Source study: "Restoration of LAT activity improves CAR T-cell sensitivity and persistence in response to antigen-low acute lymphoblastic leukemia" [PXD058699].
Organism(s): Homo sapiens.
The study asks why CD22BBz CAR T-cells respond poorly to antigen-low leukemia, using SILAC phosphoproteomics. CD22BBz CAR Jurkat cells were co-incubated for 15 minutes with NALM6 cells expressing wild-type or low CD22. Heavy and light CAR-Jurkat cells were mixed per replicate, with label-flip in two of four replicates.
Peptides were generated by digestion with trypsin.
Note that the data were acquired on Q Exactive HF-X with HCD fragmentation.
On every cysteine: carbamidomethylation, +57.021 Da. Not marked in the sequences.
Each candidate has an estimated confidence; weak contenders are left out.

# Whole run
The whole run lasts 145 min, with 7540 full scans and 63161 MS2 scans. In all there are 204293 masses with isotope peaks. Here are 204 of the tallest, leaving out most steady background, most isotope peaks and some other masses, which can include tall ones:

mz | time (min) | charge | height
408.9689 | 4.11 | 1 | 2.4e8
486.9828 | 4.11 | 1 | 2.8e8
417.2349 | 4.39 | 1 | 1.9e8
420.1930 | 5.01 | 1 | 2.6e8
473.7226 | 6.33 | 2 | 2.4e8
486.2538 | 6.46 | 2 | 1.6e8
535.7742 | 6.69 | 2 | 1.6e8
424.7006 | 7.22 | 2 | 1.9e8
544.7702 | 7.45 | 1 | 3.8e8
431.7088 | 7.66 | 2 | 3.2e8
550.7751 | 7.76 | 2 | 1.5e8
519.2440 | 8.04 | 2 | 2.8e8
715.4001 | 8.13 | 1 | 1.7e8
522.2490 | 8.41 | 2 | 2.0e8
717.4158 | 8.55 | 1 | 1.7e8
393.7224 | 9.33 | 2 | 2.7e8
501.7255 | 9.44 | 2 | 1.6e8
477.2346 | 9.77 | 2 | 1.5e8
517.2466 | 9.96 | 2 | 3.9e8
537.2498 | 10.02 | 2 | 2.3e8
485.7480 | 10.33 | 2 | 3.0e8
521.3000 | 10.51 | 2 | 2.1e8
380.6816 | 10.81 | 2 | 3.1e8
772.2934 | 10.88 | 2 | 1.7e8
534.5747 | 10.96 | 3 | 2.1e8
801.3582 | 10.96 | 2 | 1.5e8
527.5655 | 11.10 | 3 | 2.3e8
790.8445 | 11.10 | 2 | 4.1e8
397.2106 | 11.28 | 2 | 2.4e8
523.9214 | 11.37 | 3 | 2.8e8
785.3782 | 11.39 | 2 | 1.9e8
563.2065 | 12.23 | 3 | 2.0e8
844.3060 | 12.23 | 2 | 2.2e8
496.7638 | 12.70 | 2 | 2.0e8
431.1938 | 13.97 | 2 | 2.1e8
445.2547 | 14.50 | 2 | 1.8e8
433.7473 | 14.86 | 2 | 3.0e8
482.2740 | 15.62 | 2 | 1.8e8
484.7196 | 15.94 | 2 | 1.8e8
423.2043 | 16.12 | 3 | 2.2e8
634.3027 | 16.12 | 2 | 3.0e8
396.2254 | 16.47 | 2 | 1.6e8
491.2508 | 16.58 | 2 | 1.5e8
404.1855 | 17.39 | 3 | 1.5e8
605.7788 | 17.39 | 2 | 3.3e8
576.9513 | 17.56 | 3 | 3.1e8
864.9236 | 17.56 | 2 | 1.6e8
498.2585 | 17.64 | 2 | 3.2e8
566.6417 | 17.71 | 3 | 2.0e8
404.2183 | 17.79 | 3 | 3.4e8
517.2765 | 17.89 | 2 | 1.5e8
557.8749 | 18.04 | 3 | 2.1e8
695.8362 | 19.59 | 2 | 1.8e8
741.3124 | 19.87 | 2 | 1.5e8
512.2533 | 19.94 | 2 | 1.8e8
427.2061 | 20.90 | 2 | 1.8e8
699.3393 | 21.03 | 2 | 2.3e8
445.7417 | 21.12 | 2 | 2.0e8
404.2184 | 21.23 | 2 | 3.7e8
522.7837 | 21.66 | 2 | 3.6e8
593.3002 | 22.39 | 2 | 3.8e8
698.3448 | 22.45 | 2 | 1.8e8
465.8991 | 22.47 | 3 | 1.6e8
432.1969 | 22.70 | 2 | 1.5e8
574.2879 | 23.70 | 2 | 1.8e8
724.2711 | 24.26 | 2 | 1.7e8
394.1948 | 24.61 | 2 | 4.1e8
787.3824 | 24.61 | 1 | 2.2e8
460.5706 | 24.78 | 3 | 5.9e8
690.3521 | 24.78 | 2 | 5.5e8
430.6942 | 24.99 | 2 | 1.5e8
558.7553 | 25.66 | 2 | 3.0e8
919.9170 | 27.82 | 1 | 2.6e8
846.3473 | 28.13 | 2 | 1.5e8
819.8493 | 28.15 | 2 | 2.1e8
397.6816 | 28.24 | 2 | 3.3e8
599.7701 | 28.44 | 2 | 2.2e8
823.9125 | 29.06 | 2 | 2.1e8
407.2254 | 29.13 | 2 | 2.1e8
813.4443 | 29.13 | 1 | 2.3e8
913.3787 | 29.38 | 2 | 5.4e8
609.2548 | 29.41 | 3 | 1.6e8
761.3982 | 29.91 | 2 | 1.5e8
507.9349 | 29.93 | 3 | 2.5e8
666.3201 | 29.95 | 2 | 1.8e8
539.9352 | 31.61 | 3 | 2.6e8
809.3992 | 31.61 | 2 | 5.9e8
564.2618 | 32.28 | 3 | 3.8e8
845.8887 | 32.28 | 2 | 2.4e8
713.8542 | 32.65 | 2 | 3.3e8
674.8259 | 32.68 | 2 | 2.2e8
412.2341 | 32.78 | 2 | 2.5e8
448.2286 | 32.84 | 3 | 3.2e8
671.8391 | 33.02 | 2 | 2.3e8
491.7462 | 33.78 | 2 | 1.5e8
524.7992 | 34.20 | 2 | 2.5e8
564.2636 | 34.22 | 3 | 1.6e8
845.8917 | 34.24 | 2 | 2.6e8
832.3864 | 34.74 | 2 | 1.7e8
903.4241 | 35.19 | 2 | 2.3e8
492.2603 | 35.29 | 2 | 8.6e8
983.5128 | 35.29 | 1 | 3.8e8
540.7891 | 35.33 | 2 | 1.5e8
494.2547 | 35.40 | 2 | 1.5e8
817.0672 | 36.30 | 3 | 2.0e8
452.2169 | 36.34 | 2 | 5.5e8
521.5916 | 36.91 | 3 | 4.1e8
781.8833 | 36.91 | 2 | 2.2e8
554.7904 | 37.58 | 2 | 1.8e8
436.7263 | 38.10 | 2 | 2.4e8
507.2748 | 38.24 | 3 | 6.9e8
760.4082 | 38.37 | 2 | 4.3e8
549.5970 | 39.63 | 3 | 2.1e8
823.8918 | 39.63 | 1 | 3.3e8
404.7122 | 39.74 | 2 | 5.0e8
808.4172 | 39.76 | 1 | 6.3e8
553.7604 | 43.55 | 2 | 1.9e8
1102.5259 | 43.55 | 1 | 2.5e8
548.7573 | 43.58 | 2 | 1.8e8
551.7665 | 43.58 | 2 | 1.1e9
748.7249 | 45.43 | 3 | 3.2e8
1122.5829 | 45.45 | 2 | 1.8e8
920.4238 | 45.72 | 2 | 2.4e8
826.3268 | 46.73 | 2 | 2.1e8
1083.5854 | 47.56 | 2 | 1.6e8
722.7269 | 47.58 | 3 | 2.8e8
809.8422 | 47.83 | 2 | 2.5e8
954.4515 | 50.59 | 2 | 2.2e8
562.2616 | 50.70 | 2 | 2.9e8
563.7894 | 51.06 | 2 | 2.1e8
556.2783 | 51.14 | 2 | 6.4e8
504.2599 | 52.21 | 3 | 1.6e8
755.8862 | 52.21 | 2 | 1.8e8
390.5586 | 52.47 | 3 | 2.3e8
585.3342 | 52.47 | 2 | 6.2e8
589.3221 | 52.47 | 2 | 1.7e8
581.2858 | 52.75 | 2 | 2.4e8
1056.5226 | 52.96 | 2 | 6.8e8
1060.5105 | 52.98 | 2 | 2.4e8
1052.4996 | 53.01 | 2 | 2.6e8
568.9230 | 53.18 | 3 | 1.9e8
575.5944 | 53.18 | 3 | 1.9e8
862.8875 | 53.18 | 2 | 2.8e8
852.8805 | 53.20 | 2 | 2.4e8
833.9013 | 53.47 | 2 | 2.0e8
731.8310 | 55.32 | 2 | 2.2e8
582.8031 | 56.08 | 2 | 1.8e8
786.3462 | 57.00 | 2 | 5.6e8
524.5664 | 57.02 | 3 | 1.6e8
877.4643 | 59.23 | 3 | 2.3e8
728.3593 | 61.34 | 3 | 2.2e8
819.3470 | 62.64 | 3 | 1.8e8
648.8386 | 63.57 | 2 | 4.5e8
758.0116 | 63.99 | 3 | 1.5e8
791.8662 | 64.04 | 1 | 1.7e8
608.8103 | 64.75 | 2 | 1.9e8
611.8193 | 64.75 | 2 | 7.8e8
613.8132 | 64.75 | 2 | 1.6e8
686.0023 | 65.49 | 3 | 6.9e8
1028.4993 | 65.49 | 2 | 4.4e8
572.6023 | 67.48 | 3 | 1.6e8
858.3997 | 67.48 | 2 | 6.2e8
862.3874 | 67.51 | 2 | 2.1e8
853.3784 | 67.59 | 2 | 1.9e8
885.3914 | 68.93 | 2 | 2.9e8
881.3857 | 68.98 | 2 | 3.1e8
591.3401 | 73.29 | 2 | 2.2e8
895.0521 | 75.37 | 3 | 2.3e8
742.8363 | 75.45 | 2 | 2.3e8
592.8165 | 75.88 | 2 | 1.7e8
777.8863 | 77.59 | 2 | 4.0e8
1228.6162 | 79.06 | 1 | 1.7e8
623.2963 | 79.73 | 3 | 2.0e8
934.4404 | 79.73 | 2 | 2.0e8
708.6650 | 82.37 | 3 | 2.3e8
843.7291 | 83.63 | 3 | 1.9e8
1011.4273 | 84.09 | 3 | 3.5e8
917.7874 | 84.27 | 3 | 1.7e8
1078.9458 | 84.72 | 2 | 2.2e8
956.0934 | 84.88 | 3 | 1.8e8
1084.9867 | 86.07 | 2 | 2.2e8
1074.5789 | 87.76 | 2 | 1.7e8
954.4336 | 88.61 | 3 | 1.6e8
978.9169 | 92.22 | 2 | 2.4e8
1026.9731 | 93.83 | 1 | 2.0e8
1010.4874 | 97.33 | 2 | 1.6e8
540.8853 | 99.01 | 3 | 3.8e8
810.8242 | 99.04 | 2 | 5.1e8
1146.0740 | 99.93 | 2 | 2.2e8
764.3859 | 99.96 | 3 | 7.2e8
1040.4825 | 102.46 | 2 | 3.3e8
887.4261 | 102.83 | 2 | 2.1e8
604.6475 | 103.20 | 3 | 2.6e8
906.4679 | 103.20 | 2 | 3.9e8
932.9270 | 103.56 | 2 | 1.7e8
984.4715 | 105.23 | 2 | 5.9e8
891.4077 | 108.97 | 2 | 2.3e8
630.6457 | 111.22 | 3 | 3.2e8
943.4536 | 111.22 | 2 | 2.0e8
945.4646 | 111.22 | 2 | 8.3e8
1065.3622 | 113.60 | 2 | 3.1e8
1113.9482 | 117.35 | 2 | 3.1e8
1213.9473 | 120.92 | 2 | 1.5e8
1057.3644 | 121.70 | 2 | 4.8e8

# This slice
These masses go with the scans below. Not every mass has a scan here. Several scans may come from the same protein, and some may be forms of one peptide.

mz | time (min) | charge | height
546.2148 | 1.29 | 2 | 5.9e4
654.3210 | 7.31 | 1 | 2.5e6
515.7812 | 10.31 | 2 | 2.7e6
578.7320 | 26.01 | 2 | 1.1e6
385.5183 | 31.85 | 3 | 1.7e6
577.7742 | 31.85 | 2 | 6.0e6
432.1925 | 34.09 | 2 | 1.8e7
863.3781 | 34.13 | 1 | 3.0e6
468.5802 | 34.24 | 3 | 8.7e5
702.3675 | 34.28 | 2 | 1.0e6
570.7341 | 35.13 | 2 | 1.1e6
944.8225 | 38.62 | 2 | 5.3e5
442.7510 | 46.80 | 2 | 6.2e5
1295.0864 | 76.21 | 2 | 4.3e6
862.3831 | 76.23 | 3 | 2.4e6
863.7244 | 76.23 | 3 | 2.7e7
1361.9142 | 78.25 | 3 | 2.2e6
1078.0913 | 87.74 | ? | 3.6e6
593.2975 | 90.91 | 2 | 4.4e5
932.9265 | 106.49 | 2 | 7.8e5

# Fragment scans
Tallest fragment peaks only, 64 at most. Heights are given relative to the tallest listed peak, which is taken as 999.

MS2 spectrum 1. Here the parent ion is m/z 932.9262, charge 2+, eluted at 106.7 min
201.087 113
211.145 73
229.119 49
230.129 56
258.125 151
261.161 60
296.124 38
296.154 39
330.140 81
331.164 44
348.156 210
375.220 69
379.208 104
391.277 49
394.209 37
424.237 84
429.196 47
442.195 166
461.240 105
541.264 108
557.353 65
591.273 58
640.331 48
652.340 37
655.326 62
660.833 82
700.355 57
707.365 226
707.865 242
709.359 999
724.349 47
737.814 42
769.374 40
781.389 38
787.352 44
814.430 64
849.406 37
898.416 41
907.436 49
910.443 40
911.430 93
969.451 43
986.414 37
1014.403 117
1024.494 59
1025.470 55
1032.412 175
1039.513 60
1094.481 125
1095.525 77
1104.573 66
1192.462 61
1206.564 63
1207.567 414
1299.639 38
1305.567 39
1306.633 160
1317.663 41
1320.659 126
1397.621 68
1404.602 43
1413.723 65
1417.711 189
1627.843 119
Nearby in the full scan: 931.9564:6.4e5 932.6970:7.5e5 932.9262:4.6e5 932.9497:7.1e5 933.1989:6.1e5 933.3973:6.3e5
Assigned peaks:
424.24 y4
652.34 y6 +DI
781.39 y7 +E
910.44 y8 +E
1025.47 y9 +D
1192.46 y10 +S(ph)
1404.60 y12 +VL
201.09 b2 +EA
348.16 b3 +F
461.24 b4 +L
1094.48 y10-H3PO4
1207.57 y11-H3PO4
1306.63 y12-H3PO4
330.14 b3-H2O
Best candidate: EAFLVLS(ph)DEEDISGEK(+4) - 0.99

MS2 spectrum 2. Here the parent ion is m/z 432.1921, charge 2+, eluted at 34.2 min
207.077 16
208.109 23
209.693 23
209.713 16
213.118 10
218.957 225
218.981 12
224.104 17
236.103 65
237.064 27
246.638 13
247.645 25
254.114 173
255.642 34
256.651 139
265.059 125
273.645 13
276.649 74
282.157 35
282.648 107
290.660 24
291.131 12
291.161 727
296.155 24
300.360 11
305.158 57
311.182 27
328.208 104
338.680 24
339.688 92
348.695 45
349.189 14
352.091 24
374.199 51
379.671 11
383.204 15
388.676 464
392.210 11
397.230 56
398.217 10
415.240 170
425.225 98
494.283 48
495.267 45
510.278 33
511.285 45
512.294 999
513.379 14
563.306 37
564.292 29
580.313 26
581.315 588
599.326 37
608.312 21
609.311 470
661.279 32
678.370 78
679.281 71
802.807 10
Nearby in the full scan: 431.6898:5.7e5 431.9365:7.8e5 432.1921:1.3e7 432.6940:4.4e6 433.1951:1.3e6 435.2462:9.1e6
Assigned peaks:
328.21 y2 +FR(+6)
415.24 y3 +S
512.29 y4 +P
256.65 y4 2+
388.68 y6 2+ +PS(ph)
352.09 b3 +SPS(ph)
311.18 y2-NH3
397.23 y3-H2O
398.22 y3-NH3
494.28 y4-H2O
495.27 y4-NH3
247.65 y4-H2O 2+
581.32 y5-H3PO4
661.28 y5-H2O
291.16 y5-H3PO4 2+
678.37 y6-H3PO4
339.69 y6-H3PO4 2+
379.67 y6-H2O 2+
254.11 b3-H3PO4
383.20 prec-H3PO4 2+
237.06 internal-PS(ph)-CO
265.06 internal-PS(ph)
Best candidate: SPS(ph)PSFR(+6) - 0.99

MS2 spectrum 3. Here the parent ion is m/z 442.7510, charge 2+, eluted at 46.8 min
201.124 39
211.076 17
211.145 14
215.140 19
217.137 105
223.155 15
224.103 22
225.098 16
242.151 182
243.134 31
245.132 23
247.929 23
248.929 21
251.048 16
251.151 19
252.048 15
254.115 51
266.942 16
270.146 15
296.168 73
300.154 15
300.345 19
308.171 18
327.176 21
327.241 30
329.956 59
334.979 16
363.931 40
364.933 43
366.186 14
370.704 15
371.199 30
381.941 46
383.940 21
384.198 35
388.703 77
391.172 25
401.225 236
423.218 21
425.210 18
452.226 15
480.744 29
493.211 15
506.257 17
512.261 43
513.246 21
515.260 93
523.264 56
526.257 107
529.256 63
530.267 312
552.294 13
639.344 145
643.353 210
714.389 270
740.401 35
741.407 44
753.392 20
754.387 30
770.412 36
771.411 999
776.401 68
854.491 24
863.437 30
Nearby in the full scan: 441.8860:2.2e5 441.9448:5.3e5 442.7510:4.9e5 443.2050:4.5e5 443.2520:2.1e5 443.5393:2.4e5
Assigned peaks:
401.23 y3 +GYR(+6)
530.27 y4 +E
643.35 y5 +L
714.39 y6 +A
771.41 y7 +G
242.15 b3 +IGA
327.18 y2-NH3
384.20 y3-NH3
512.26 y4-H2O
513.25 y4-NH3
754.39 y7-NH3
215.14 internal-LE-CO
243.13 internal-LE
300.15 internal-LEG
Best candidate: IGALEGYR(+6) - 0.99

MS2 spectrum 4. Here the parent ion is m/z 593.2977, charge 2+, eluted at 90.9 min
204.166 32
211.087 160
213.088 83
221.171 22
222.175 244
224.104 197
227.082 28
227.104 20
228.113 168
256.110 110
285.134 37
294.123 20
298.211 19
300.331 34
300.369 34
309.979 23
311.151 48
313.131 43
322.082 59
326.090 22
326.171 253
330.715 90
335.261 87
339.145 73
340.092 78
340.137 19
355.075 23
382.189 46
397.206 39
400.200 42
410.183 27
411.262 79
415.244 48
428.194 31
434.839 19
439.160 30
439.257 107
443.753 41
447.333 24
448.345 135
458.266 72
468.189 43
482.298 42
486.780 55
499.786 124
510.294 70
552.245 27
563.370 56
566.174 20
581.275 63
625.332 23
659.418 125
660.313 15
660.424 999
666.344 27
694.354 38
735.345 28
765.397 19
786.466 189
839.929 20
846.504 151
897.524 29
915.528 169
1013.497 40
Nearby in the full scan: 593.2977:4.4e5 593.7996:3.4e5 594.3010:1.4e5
Assigned peaks:
222.18 y2 +AK(+4)
335.26 y3 +I
448.35 y4 +L
563.37 y5 +D
660.42 y6 +P
330.72 y6 2+
846.50 y7 +W
1013.50 y8 +S(ph)
340.09 b3 +ATS(ph)
204.17 y2-H2O
415.24 y7-NH3 2+
915.53 y8-H3PO4
458.27 y8-H3PO4 2+
322.08 b3-H2O
428.19 b4-H3PO4
213.09 internal-PD
298.21 internal-LIA
326.17 internal-PDL
439.26 internal-PDLI
510.29 internal-PDLIA
Best candidate: ATS(ph)WPDLIAK(+4) - 0.99

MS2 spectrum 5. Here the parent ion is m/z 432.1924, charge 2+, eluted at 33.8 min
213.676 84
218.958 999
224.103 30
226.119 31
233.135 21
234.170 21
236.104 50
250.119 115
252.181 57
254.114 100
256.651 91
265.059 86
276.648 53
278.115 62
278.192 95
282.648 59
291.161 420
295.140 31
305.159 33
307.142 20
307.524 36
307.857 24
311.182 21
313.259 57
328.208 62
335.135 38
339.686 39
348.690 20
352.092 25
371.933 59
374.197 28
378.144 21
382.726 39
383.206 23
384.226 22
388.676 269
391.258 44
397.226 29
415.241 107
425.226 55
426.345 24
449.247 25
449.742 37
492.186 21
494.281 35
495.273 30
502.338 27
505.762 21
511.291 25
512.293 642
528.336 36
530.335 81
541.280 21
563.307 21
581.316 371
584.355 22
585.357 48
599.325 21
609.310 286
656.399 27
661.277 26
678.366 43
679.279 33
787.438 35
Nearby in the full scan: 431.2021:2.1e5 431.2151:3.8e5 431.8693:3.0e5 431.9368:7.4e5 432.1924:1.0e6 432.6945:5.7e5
The same precursor as scan 2 and at about the same time. The peaks in common include scan 2's b3, y2, y3, y4, y4 2+ and y6 2+.
Assigned peaks:
328.21 y2 +FR(+6)
415.24 y3 +S
512.29 y4 +P
256.65 y4 2+
388.68 y6 2+ +PS(ph)
352.09 b3 +SPS(ph)
311.18 y2-NH3
397.23 y3-H2O
494.28 y4-H2O
581.32 y5-H3PO4
661.28 y5-H2O
291.16 y5-H3PO4 2+
678.37 y6-H3PO4
339.69 y6-H3PO4 2+
254.11 b3-H3PO4
383.21 prec-H3PO4 2+
265.06 internal-PS(ph)
Best candidate: SPS(ph)PSFR(+6) - 0.99

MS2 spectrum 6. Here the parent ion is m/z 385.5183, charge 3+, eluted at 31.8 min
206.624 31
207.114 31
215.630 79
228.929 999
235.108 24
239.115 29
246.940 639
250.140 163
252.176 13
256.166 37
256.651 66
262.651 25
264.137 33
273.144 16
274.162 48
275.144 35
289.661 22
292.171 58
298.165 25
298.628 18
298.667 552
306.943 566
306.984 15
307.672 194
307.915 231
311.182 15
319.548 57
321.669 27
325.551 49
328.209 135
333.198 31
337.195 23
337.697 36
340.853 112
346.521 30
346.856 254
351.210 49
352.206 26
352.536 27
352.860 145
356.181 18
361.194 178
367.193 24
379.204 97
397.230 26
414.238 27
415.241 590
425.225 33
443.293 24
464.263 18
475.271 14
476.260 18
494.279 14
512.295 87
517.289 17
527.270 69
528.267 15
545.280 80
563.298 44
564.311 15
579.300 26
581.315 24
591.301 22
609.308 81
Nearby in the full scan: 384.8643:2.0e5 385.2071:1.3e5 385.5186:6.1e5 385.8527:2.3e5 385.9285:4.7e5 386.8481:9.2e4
Compared with scan 5, this peptide measures about 291.16 Da heavier. Recurring here: that scan's y2, y3, y4 and y4 2+.
Assigned peaks:
328.21 y2 +FR(+6)
415.24 y3 +S
512.30 y4 +P
256.65 y4 2+
292.17 b2 +ER(+6)
379.20 b3 +S
476.26 b4 +P
311.18 y2-NH3
397.23 y3-H2O
494.28 y4-H2O
581.32 y5-H3PO4
464.26 y8-H3PO4 2+
274.16 b2-H2O
275.14 b2-NH3
361.19 b3-H2O
545.28 b5-H3PO4
273.14 b5-H3PO4 2+
321.67 b6-H3PO4 2+
351.21 a3
352.86 prec-H3PO4 3+
Best candidate: ER(+6)SPS(ph)PSFR(+6) - 0.95

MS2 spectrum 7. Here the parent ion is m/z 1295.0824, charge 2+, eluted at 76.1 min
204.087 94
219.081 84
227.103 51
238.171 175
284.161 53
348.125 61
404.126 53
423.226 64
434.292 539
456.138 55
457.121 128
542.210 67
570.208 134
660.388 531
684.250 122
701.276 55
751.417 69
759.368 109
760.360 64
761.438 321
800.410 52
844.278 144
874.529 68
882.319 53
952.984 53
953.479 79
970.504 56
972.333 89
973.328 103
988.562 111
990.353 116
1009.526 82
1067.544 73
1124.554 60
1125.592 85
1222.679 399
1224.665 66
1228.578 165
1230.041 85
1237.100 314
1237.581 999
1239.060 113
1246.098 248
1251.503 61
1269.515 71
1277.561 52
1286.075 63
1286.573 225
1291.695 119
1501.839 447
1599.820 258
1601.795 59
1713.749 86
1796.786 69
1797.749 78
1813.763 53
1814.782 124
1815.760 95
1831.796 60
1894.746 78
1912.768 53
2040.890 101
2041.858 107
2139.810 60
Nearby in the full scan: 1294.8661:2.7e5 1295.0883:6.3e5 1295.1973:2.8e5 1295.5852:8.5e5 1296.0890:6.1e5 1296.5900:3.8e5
Assigned peaks:
238.17 y2 +SK(+4)
434.29 y4 +PV
660.39 y6 +PE
761.44 y7 +T
874.53 y8 +I
988.56 y9 +N
1222.68 y11 +PH
1599.82 y14 +PLS(ph)
800.41 y14 2+
701.28 b6
990.35 b8 +CE
1291.70 y12-H3PO4
1501.84 y14-H3PO4
751.42 y14-H3PO4 2+
952.98 y17-H3PO4 2+
1009.53 y18-H3PO4 2+
1124.55 y20-H3PO4 2+
456.14 b4-H2O
457.12 b4-NH3
570.21 b5-NH3
684.25 b6-NH3
844.28 b7-NH3
972.33 b8-H2O
973.33 b8-NH3
1269.52 b11-H3PO4
1831.80 b16-H3PO4
1246.10 prec-H3PO4 2+
1286.08 prec-H2O 2+
1286.57 prec-NH3 2+
227.10 internal-EP
284.16 internal-PVS
404.13 internal-NCE
423.23 internal-PEPV
953.48 y17-H3PO4 2+ iso1
Best candidate: QDDDLNCEPLS(ph)PHNITPEPVSK(+4) - 0.99

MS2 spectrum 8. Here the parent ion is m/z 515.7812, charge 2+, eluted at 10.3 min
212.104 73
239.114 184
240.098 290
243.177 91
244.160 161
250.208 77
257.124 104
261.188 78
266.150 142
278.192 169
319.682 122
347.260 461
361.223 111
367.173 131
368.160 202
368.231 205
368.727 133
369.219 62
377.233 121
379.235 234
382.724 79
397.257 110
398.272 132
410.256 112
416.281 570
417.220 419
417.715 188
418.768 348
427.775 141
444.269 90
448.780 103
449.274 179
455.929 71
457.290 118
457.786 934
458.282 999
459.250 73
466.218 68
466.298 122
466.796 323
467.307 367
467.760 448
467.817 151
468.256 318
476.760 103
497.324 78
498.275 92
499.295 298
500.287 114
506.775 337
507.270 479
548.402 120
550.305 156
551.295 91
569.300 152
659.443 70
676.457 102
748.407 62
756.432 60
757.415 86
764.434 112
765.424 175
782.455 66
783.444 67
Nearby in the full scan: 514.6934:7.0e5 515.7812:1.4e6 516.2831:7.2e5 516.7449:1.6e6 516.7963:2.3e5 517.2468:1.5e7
Assigned peaks:
250.21 y2 +VK(+4)
347.26 y3 +P
257.12 b2 +QQ
416.28 y4-H3PO4
548.40 y5-H3PO4
676.46 y6-H3PO4
756.43 y6-H2O
757.42 y6-NH3
239.11 b2-H2O
240.10 b2-NH3
367.17 b3-H2O
368.16 b3-NH3
499.30 b4-H2O
782.46 b7-H3PO4
466.80 prec-H3PO4 2+
506.78 prec-H2O 2+
507.27 prec-NH3 2+
Best candidate: QQQK(+4)S(ph)PVK(+4) - 0.99

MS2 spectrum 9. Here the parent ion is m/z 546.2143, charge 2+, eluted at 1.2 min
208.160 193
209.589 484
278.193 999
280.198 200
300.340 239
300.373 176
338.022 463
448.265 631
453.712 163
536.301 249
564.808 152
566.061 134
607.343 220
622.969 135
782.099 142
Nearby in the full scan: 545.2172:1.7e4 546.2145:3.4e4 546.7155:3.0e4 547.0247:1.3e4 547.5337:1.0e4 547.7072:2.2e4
Assigned peaks:
208.16 y2 +GK(+4)
536.30 y5 +EAQ
607.34 y6 +A
453.71 y9-H3PO4 2+
Best candidate: SDS(ph)DAEAQGK(+4) - 0.40; or S(ph)DSDAEAQGK(+4) - 0.30; or other - 0.30
The peaks do not settle the modification site.

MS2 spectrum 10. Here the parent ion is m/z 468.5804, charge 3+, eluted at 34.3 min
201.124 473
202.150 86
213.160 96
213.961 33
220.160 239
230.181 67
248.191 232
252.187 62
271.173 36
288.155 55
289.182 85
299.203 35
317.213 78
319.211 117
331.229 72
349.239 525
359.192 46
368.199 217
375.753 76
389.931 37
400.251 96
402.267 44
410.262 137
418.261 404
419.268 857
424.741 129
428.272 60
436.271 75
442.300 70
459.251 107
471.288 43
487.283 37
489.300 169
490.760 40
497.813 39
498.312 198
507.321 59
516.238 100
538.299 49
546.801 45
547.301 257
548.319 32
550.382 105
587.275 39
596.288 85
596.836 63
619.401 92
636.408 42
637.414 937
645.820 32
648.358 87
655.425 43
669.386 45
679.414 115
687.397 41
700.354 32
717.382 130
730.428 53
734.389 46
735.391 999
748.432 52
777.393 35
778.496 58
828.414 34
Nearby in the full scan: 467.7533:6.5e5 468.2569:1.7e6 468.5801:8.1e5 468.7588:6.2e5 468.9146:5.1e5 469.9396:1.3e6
Assigned peaks:
248.19 y2 +PK(+4)
596.29 y9 2+
645.82 y10 2+ +V
213.16 b2 +LV
230.18 y2-H2O
317.21 y3-H2O
490.76 y8-H3PO4 2+
547.30 y9-H3PO4 2+
587.28 y9-H2O 2+
596.84 y10-H3PO4 2+
Best candidate: LVLS(ph)R(+6)DS(ph)K(+4)SPK(+4) - 0.45; or LVLSR(+6)DS(ph)K(+4)S(ph)PK(+4) - 0.20; or LVLS(ph)R(+6)DSK(+4)S(ph)PK(+4) - 0.15; or other - 0.20
The peaks do not settle the modification site.

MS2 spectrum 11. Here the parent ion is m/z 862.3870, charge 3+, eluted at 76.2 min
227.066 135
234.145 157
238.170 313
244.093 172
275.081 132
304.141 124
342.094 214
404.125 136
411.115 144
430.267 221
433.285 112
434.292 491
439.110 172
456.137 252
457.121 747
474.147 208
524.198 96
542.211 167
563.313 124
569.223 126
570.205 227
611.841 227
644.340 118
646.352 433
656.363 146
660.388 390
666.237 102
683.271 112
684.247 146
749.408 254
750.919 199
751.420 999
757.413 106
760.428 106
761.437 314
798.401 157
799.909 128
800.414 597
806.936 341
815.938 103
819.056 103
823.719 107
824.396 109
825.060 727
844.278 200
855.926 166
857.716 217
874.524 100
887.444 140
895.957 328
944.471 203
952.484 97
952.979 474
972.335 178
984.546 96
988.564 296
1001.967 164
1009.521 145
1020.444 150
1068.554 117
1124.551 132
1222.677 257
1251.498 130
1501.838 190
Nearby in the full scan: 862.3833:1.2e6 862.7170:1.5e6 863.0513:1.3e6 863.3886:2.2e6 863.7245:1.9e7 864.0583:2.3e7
Relative to scan 7, the neutral mass is about 4.01 Da lighter. Shifted by that mass, divided by the ion's charge: that scan's y6 to 656.36, y7 to 757.41, y9 to 984.55, y14 2+ to 798.40.
Assigned peaks:
234.15 y2 +SK
430.27 y4 +PV
656.36 y6 +PE
757.41 y7 +T
984.55 y9 +NI
798.40 y14 2+
244.09 b2 +QD
474.15 b4 +DD
644.34 y12-H3PO4 2+
749.41 y14-H3PO4 2+
227.07 b2-NH3
342.09 b3-NH3
456.14 b4-H2O
457.12 b4-NH3
569.22 b5-H2O
570.21 b5-NH3
683.27 b6-H2O
684.25 b6-NH3
844.28 b7-NH3
972.34 b8-H2O
404.13 internal-NCE
Best candidate: QDDDLNCEPLS(ph)PHNITPEPVSK - 0.90

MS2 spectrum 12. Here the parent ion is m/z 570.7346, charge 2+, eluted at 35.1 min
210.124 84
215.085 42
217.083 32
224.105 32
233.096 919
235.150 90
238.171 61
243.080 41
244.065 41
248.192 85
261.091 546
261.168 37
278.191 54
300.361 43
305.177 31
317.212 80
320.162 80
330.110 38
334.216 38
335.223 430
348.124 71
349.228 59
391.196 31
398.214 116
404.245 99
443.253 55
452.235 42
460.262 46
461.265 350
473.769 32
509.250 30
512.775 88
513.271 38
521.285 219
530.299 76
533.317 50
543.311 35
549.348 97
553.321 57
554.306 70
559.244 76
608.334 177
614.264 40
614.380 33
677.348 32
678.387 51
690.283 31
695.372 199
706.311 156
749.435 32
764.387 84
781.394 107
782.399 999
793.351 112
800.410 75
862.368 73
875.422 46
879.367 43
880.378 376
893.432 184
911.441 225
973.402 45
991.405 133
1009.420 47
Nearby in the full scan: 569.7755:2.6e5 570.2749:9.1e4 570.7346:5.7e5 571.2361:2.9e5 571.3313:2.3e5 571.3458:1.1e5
Assigned peaks:
238.17 y2 +SK(+4)
335.22 y3 +P
559.24 y5 +GS(ph)
706.31 y6 +F
793.35 y7 +S
880.38 y8 +S
1009.42 y9 +E
261.09 b2 +ME
348.12 b3 +S
317.21 y3-H2O
404.25 y4-H3PO4
461.27 y5-H3PO4
608.33 y6-H3PO4
695.37 y7-H3PO4
782.40 y8-H3PO4
862.37 y8-H2O
911.44 y9-H3PO4
991.41 y9-H2O
243.08 b2-H2O
330.11 b3-H2O
233.10 a2
217.08 internal-ES
Best candidate: MESSFGS(ph)PSK(+4) - 0.99

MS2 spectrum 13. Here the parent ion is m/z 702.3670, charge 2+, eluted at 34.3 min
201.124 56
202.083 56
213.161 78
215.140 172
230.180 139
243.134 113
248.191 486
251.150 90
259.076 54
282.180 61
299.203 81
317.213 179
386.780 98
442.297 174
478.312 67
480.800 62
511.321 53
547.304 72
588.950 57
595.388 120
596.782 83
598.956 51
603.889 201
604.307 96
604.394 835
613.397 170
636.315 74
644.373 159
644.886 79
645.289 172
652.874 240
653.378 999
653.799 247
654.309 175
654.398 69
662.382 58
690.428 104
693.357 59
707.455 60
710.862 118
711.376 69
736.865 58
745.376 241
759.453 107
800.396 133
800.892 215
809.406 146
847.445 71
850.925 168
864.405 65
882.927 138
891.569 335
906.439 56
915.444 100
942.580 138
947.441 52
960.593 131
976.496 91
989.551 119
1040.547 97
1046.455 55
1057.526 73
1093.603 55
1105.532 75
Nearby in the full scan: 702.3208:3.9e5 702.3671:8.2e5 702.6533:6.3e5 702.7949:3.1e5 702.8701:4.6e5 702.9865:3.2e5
Assigned peaks:
248.19 y2 +PK(+4)
547.30 y4 +K(+4)S(ph)
213.16 b2 +LV
690.43 b6
989.55 b8 +S(ph)K(+4)
230.18 y2-H2O
317.21 y3-H3PO4
1093.60 y9-H3PO4
759.45 b7-H3PO4
891.57 b8-H3PO4
653.38 prec-H3PO4 2+
693.36 prec-H2O 2+
Best candidate: LVLSR(+6)DS(ph)K(+4)S(ph)PK(+4) - 0.95

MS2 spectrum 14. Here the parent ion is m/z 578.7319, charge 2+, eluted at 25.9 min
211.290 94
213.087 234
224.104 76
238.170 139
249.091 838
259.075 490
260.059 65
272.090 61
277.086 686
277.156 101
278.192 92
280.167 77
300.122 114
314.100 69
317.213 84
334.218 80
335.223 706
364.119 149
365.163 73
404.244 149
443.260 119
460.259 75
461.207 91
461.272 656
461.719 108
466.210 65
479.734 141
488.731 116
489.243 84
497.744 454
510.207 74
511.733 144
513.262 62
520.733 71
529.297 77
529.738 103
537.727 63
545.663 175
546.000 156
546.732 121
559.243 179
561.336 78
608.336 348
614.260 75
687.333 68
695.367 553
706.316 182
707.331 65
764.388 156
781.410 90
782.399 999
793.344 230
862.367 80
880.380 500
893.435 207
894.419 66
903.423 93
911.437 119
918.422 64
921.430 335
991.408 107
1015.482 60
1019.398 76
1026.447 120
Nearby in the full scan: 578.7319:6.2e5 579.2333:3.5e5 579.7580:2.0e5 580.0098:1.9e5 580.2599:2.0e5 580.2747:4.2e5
Relative to scan 12, this peptide measures about 15.99 Da heavier. Shared peaks include scan 12's y2, y3, y5, y6, y7 and y8. Moved by the same mass: scan 12's b2 to 277.09, b3 to 364.12.
Assigned peaks:
238.17 y2 +SK(+4)
335.22 y3 +P
559.24 y5 +GS(ph)
706.32 y6 +F
793.34 y7 +S
880.38 y8 +S
277.09 b2 +M(ox)E
364.12 b3 +S
317.21 y3-H2O
404.24 y4-H3PO4
461.27 y5-H3PO4
608.34 y6-H3PO4
695.37 y7-H3PO4
782.40 y8-H3PO4
862.37 y8-H2O
911.44 y9-H3PO4
991.41 y9-H2O
213.09 b2-CH4SO
259.08 b2-H2O
300.12 b3-CH4SO
249.09 a2
529.74 prec-H3PO4 2+
546.73 prec-CH4SO 2+
Best candidate: M(ox)ESSFGS(ph)PSK(+4) - 0.99

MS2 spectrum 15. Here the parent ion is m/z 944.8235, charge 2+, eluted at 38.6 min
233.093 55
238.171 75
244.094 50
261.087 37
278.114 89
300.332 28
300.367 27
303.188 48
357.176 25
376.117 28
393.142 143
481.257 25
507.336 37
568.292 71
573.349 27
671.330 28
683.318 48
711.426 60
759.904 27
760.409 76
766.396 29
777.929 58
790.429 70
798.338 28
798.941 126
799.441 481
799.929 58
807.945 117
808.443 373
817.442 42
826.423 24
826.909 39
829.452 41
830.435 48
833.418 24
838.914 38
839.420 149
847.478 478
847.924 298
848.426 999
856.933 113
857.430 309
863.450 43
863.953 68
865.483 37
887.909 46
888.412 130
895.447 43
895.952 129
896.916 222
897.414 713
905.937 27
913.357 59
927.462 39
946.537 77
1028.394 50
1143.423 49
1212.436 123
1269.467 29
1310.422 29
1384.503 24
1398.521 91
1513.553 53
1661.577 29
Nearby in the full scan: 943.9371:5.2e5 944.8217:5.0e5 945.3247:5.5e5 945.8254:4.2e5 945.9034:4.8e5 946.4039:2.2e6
Assigned peaks:
238.17 y2 +SK(+4)
481.26 y4 +NE
568.29 y5 +S
683.32 y6 +D
798.34 y7 +D
1028.39 y9 +DD
1143.42 y10 +D
1310.42 y11 +S(ph)
278.11 b2 +YN
393.14 b3 +D
1212.44 y11-H3PO4
1398.52 y12-H3PO4
1513.55 y13-H3PO4
261.09 b2-NH3
376.12 b3-NH3
Best candidate: YNDWS(ph)DDDDDSNESK(+4) - 0.90

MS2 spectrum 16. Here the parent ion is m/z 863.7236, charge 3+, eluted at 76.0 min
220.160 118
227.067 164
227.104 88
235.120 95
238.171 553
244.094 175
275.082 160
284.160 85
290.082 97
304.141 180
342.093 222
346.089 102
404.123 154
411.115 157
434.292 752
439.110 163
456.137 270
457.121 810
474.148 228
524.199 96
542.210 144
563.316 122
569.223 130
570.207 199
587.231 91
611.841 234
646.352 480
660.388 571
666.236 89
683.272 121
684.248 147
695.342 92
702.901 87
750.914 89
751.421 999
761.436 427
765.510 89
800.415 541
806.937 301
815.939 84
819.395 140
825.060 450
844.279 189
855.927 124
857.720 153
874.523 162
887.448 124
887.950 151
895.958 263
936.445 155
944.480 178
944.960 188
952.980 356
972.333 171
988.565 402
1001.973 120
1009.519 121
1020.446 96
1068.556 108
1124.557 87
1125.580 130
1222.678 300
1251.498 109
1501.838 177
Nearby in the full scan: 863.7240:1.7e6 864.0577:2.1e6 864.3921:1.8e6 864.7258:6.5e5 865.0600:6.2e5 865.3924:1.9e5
Same neutral mass as scan 7, in a different charge state and at about the same time. The peaks in common include that scan's y2, y4, y6, y7, y8, y9, y11 and y14 2+.
Assigned peaks:
238.17 y2 +SK(+4)
434.29 y4 +PV
660.39 y6 +PE
761.44 y7 +T
874.52 y8 +I
988.57 y9 +N
563.32 y10 2+ +H
1222.68 y11 +P
611.84 y11 2+
695.34 y12 2+ +S(ph)
800.42 y14 2+ +PL
1001.97 y17 2+ +NCE
244.09 b2 +QD
474.15 b4 +DD
587.23 b5 +L
220.16 y2-H2O
646.35 y12-H3PO4 2+
702.90 y13-H3PO4 2+
1501.84 y14-H3PO4
751.42 y14-H3PO4 2+
815.94 y15-H3PO4 2+
855.93 y15-H2O 2+
895.96 y16-H3PO4 2+
952.98 y17-H3PO4 2+
1009.52 y18-H3PO4 2+
1124.56 y20-H3PO4 2+
227.07 b2-NH3
342.09 b3-NH3
456.14 b4-H2O
457.12 b4-NH3
569.22 b5-H2O
570.21 b5-NH3
683.27 b6-H2O
684.25 b6-NH3
844.28 b7-NH3
972.33 b8-H2O
857.72 prec-H2O 3+
227.10 internal-EP
235.12 internal-PH
275.08 internal-NC
284.16 internal-PVS
290.08 internal-CE
346.09 internal-DDD
404.12 internal-NCE
Best candidate: QDDDLNCEPLS(ph)PHNITPEPVSK(+4) - 0.99

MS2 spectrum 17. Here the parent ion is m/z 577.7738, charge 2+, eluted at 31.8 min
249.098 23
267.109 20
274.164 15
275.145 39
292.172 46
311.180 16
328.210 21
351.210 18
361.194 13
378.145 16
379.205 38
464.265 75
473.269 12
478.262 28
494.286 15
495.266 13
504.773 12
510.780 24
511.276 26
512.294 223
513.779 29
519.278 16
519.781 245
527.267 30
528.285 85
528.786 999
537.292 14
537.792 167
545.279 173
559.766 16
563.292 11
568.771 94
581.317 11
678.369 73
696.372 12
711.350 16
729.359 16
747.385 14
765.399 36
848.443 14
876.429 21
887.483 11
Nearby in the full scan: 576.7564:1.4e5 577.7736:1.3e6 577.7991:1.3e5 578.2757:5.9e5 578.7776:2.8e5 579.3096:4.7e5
Same neutral mass as scan 6, at another charge and at about the same time. Shared peaks include scan 6's b2, b3, y2 and y4.
Assigned peaks:
328.21 y2 +FR(+6)
512.29 y4 +PS
292.17 b2 +ER(+6)
379.21 b3 +S
311.18 y2-NH3
494.29 y4-H2O
495.27 y4-NH3
581.32 y5-H3PO4
678.37 y6-H3PO4
765.40 y7-H3PO4
464.27 y8-H3PO4 2+
274.16 b2-H2O
275.15 b2-NH3
361.19 b3-H2O
545.28 b5-H3PO4
729.36 b7-H3PO4
876.43 b8-H3PO4
351.21 a3
528.79 prec-H3PO4 2+
568.77 prec-H2O 2+
Best candidate: ER(+6)SPS(ph)PSFR(+6) - 0.90; or ER(+6)S(ph)PSPSFR(+6) - 0.10
The peaks do not settle the modification site.

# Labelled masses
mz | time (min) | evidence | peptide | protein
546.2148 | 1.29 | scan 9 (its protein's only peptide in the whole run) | SDS(ph)DAEAQGK(+4) (only a guess) | PRKAA1, if the peptide is right (rests on one peptide)
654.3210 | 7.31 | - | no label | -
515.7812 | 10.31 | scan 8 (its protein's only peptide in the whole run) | QQQK(+4)S(ph)PVK(+4) | H1-6 (rests on one peptide)
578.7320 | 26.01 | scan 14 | M(ox)ESSFGS(ph)PSK(+4) | ATF7IP
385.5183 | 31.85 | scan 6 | ER(+6)SPS(ph)PSFR(+6) | PCYT1A
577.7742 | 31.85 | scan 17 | ER(+6)SPS(ph)PSFR(+6) (site uncertain) | PCYT1A
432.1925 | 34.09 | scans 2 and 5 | SPS(ph)PSFR(+6) | PCYT1A
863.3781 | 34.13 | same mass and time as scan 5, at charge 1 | SPS(ph)PSFR(+6) | PCYT1A
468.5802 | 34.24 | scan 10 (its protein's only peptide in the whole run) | LVLS(ph)R(+6)DS(ph)K(+4)SPK(+4) (only a guess) | H1-6, if the peptide is right (rests on one peptide)
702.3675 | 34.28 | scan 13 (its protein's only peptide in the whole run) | LVLSR(+6)DS(ph)K(+4)S(ph)PK(+4) | H1-6 (rests on one peptide)
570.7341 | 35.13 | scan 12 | MESSFGS(ph)PSK(+4) | ATF7IP
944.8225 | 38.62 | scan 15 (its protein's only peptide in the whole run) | YNDWS(ph)DDDDDSNESK(+4) | ARMCX3 (rests on one peptide)
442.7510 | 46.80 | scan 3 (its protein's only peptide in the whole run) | IGALEGYR(+6) | NARS1 (rests on one peptide)
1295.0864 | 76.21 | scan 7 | QDDDLNCEPLS(ph)PHNITPEPVSK(+4) | ATF7IP
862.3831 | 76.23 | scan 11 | QDDDLNCEPLS(ph)PHNITPEPVSK | ATF7IP
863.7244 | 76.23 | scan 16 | QDDDLNCEPLS(ph)PHNITPEPVSK(+4) | ATF7IP
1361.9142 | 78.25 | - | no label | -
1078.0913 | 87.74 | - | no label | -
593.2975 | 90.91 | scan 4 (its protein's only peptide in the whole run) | ATS(ph)WPDLIAK(+4) | RAG1 (rests on one peptide)
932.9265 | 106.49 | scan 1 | EAFLVLS(ph)DEEDISGEK(+4) | ATF7IP

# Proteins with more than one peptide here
- Scans 1, 7, 11, 12, 14 and 16: 3 peptides of Activating transcription factor 7-interacting protein 1 (ATF7IP, Q6VMQ6). These scans cover residues 103-124, 471-480 and 490-505 of its 1270 residues.
- Scans 2, 5, 6 and 17: 2 peptides of Choline-phosphate cytidylyltransferase A (PCYT1A, P49585). These scans cover residues 327-335 of its 367 residues.
- Scans 8 and 13: 2 peptides of Histone H1t (H1-6, P22492). These scans cover residues 135-145 and 177-184 of its 207 residues. Scan 10 may belong here too.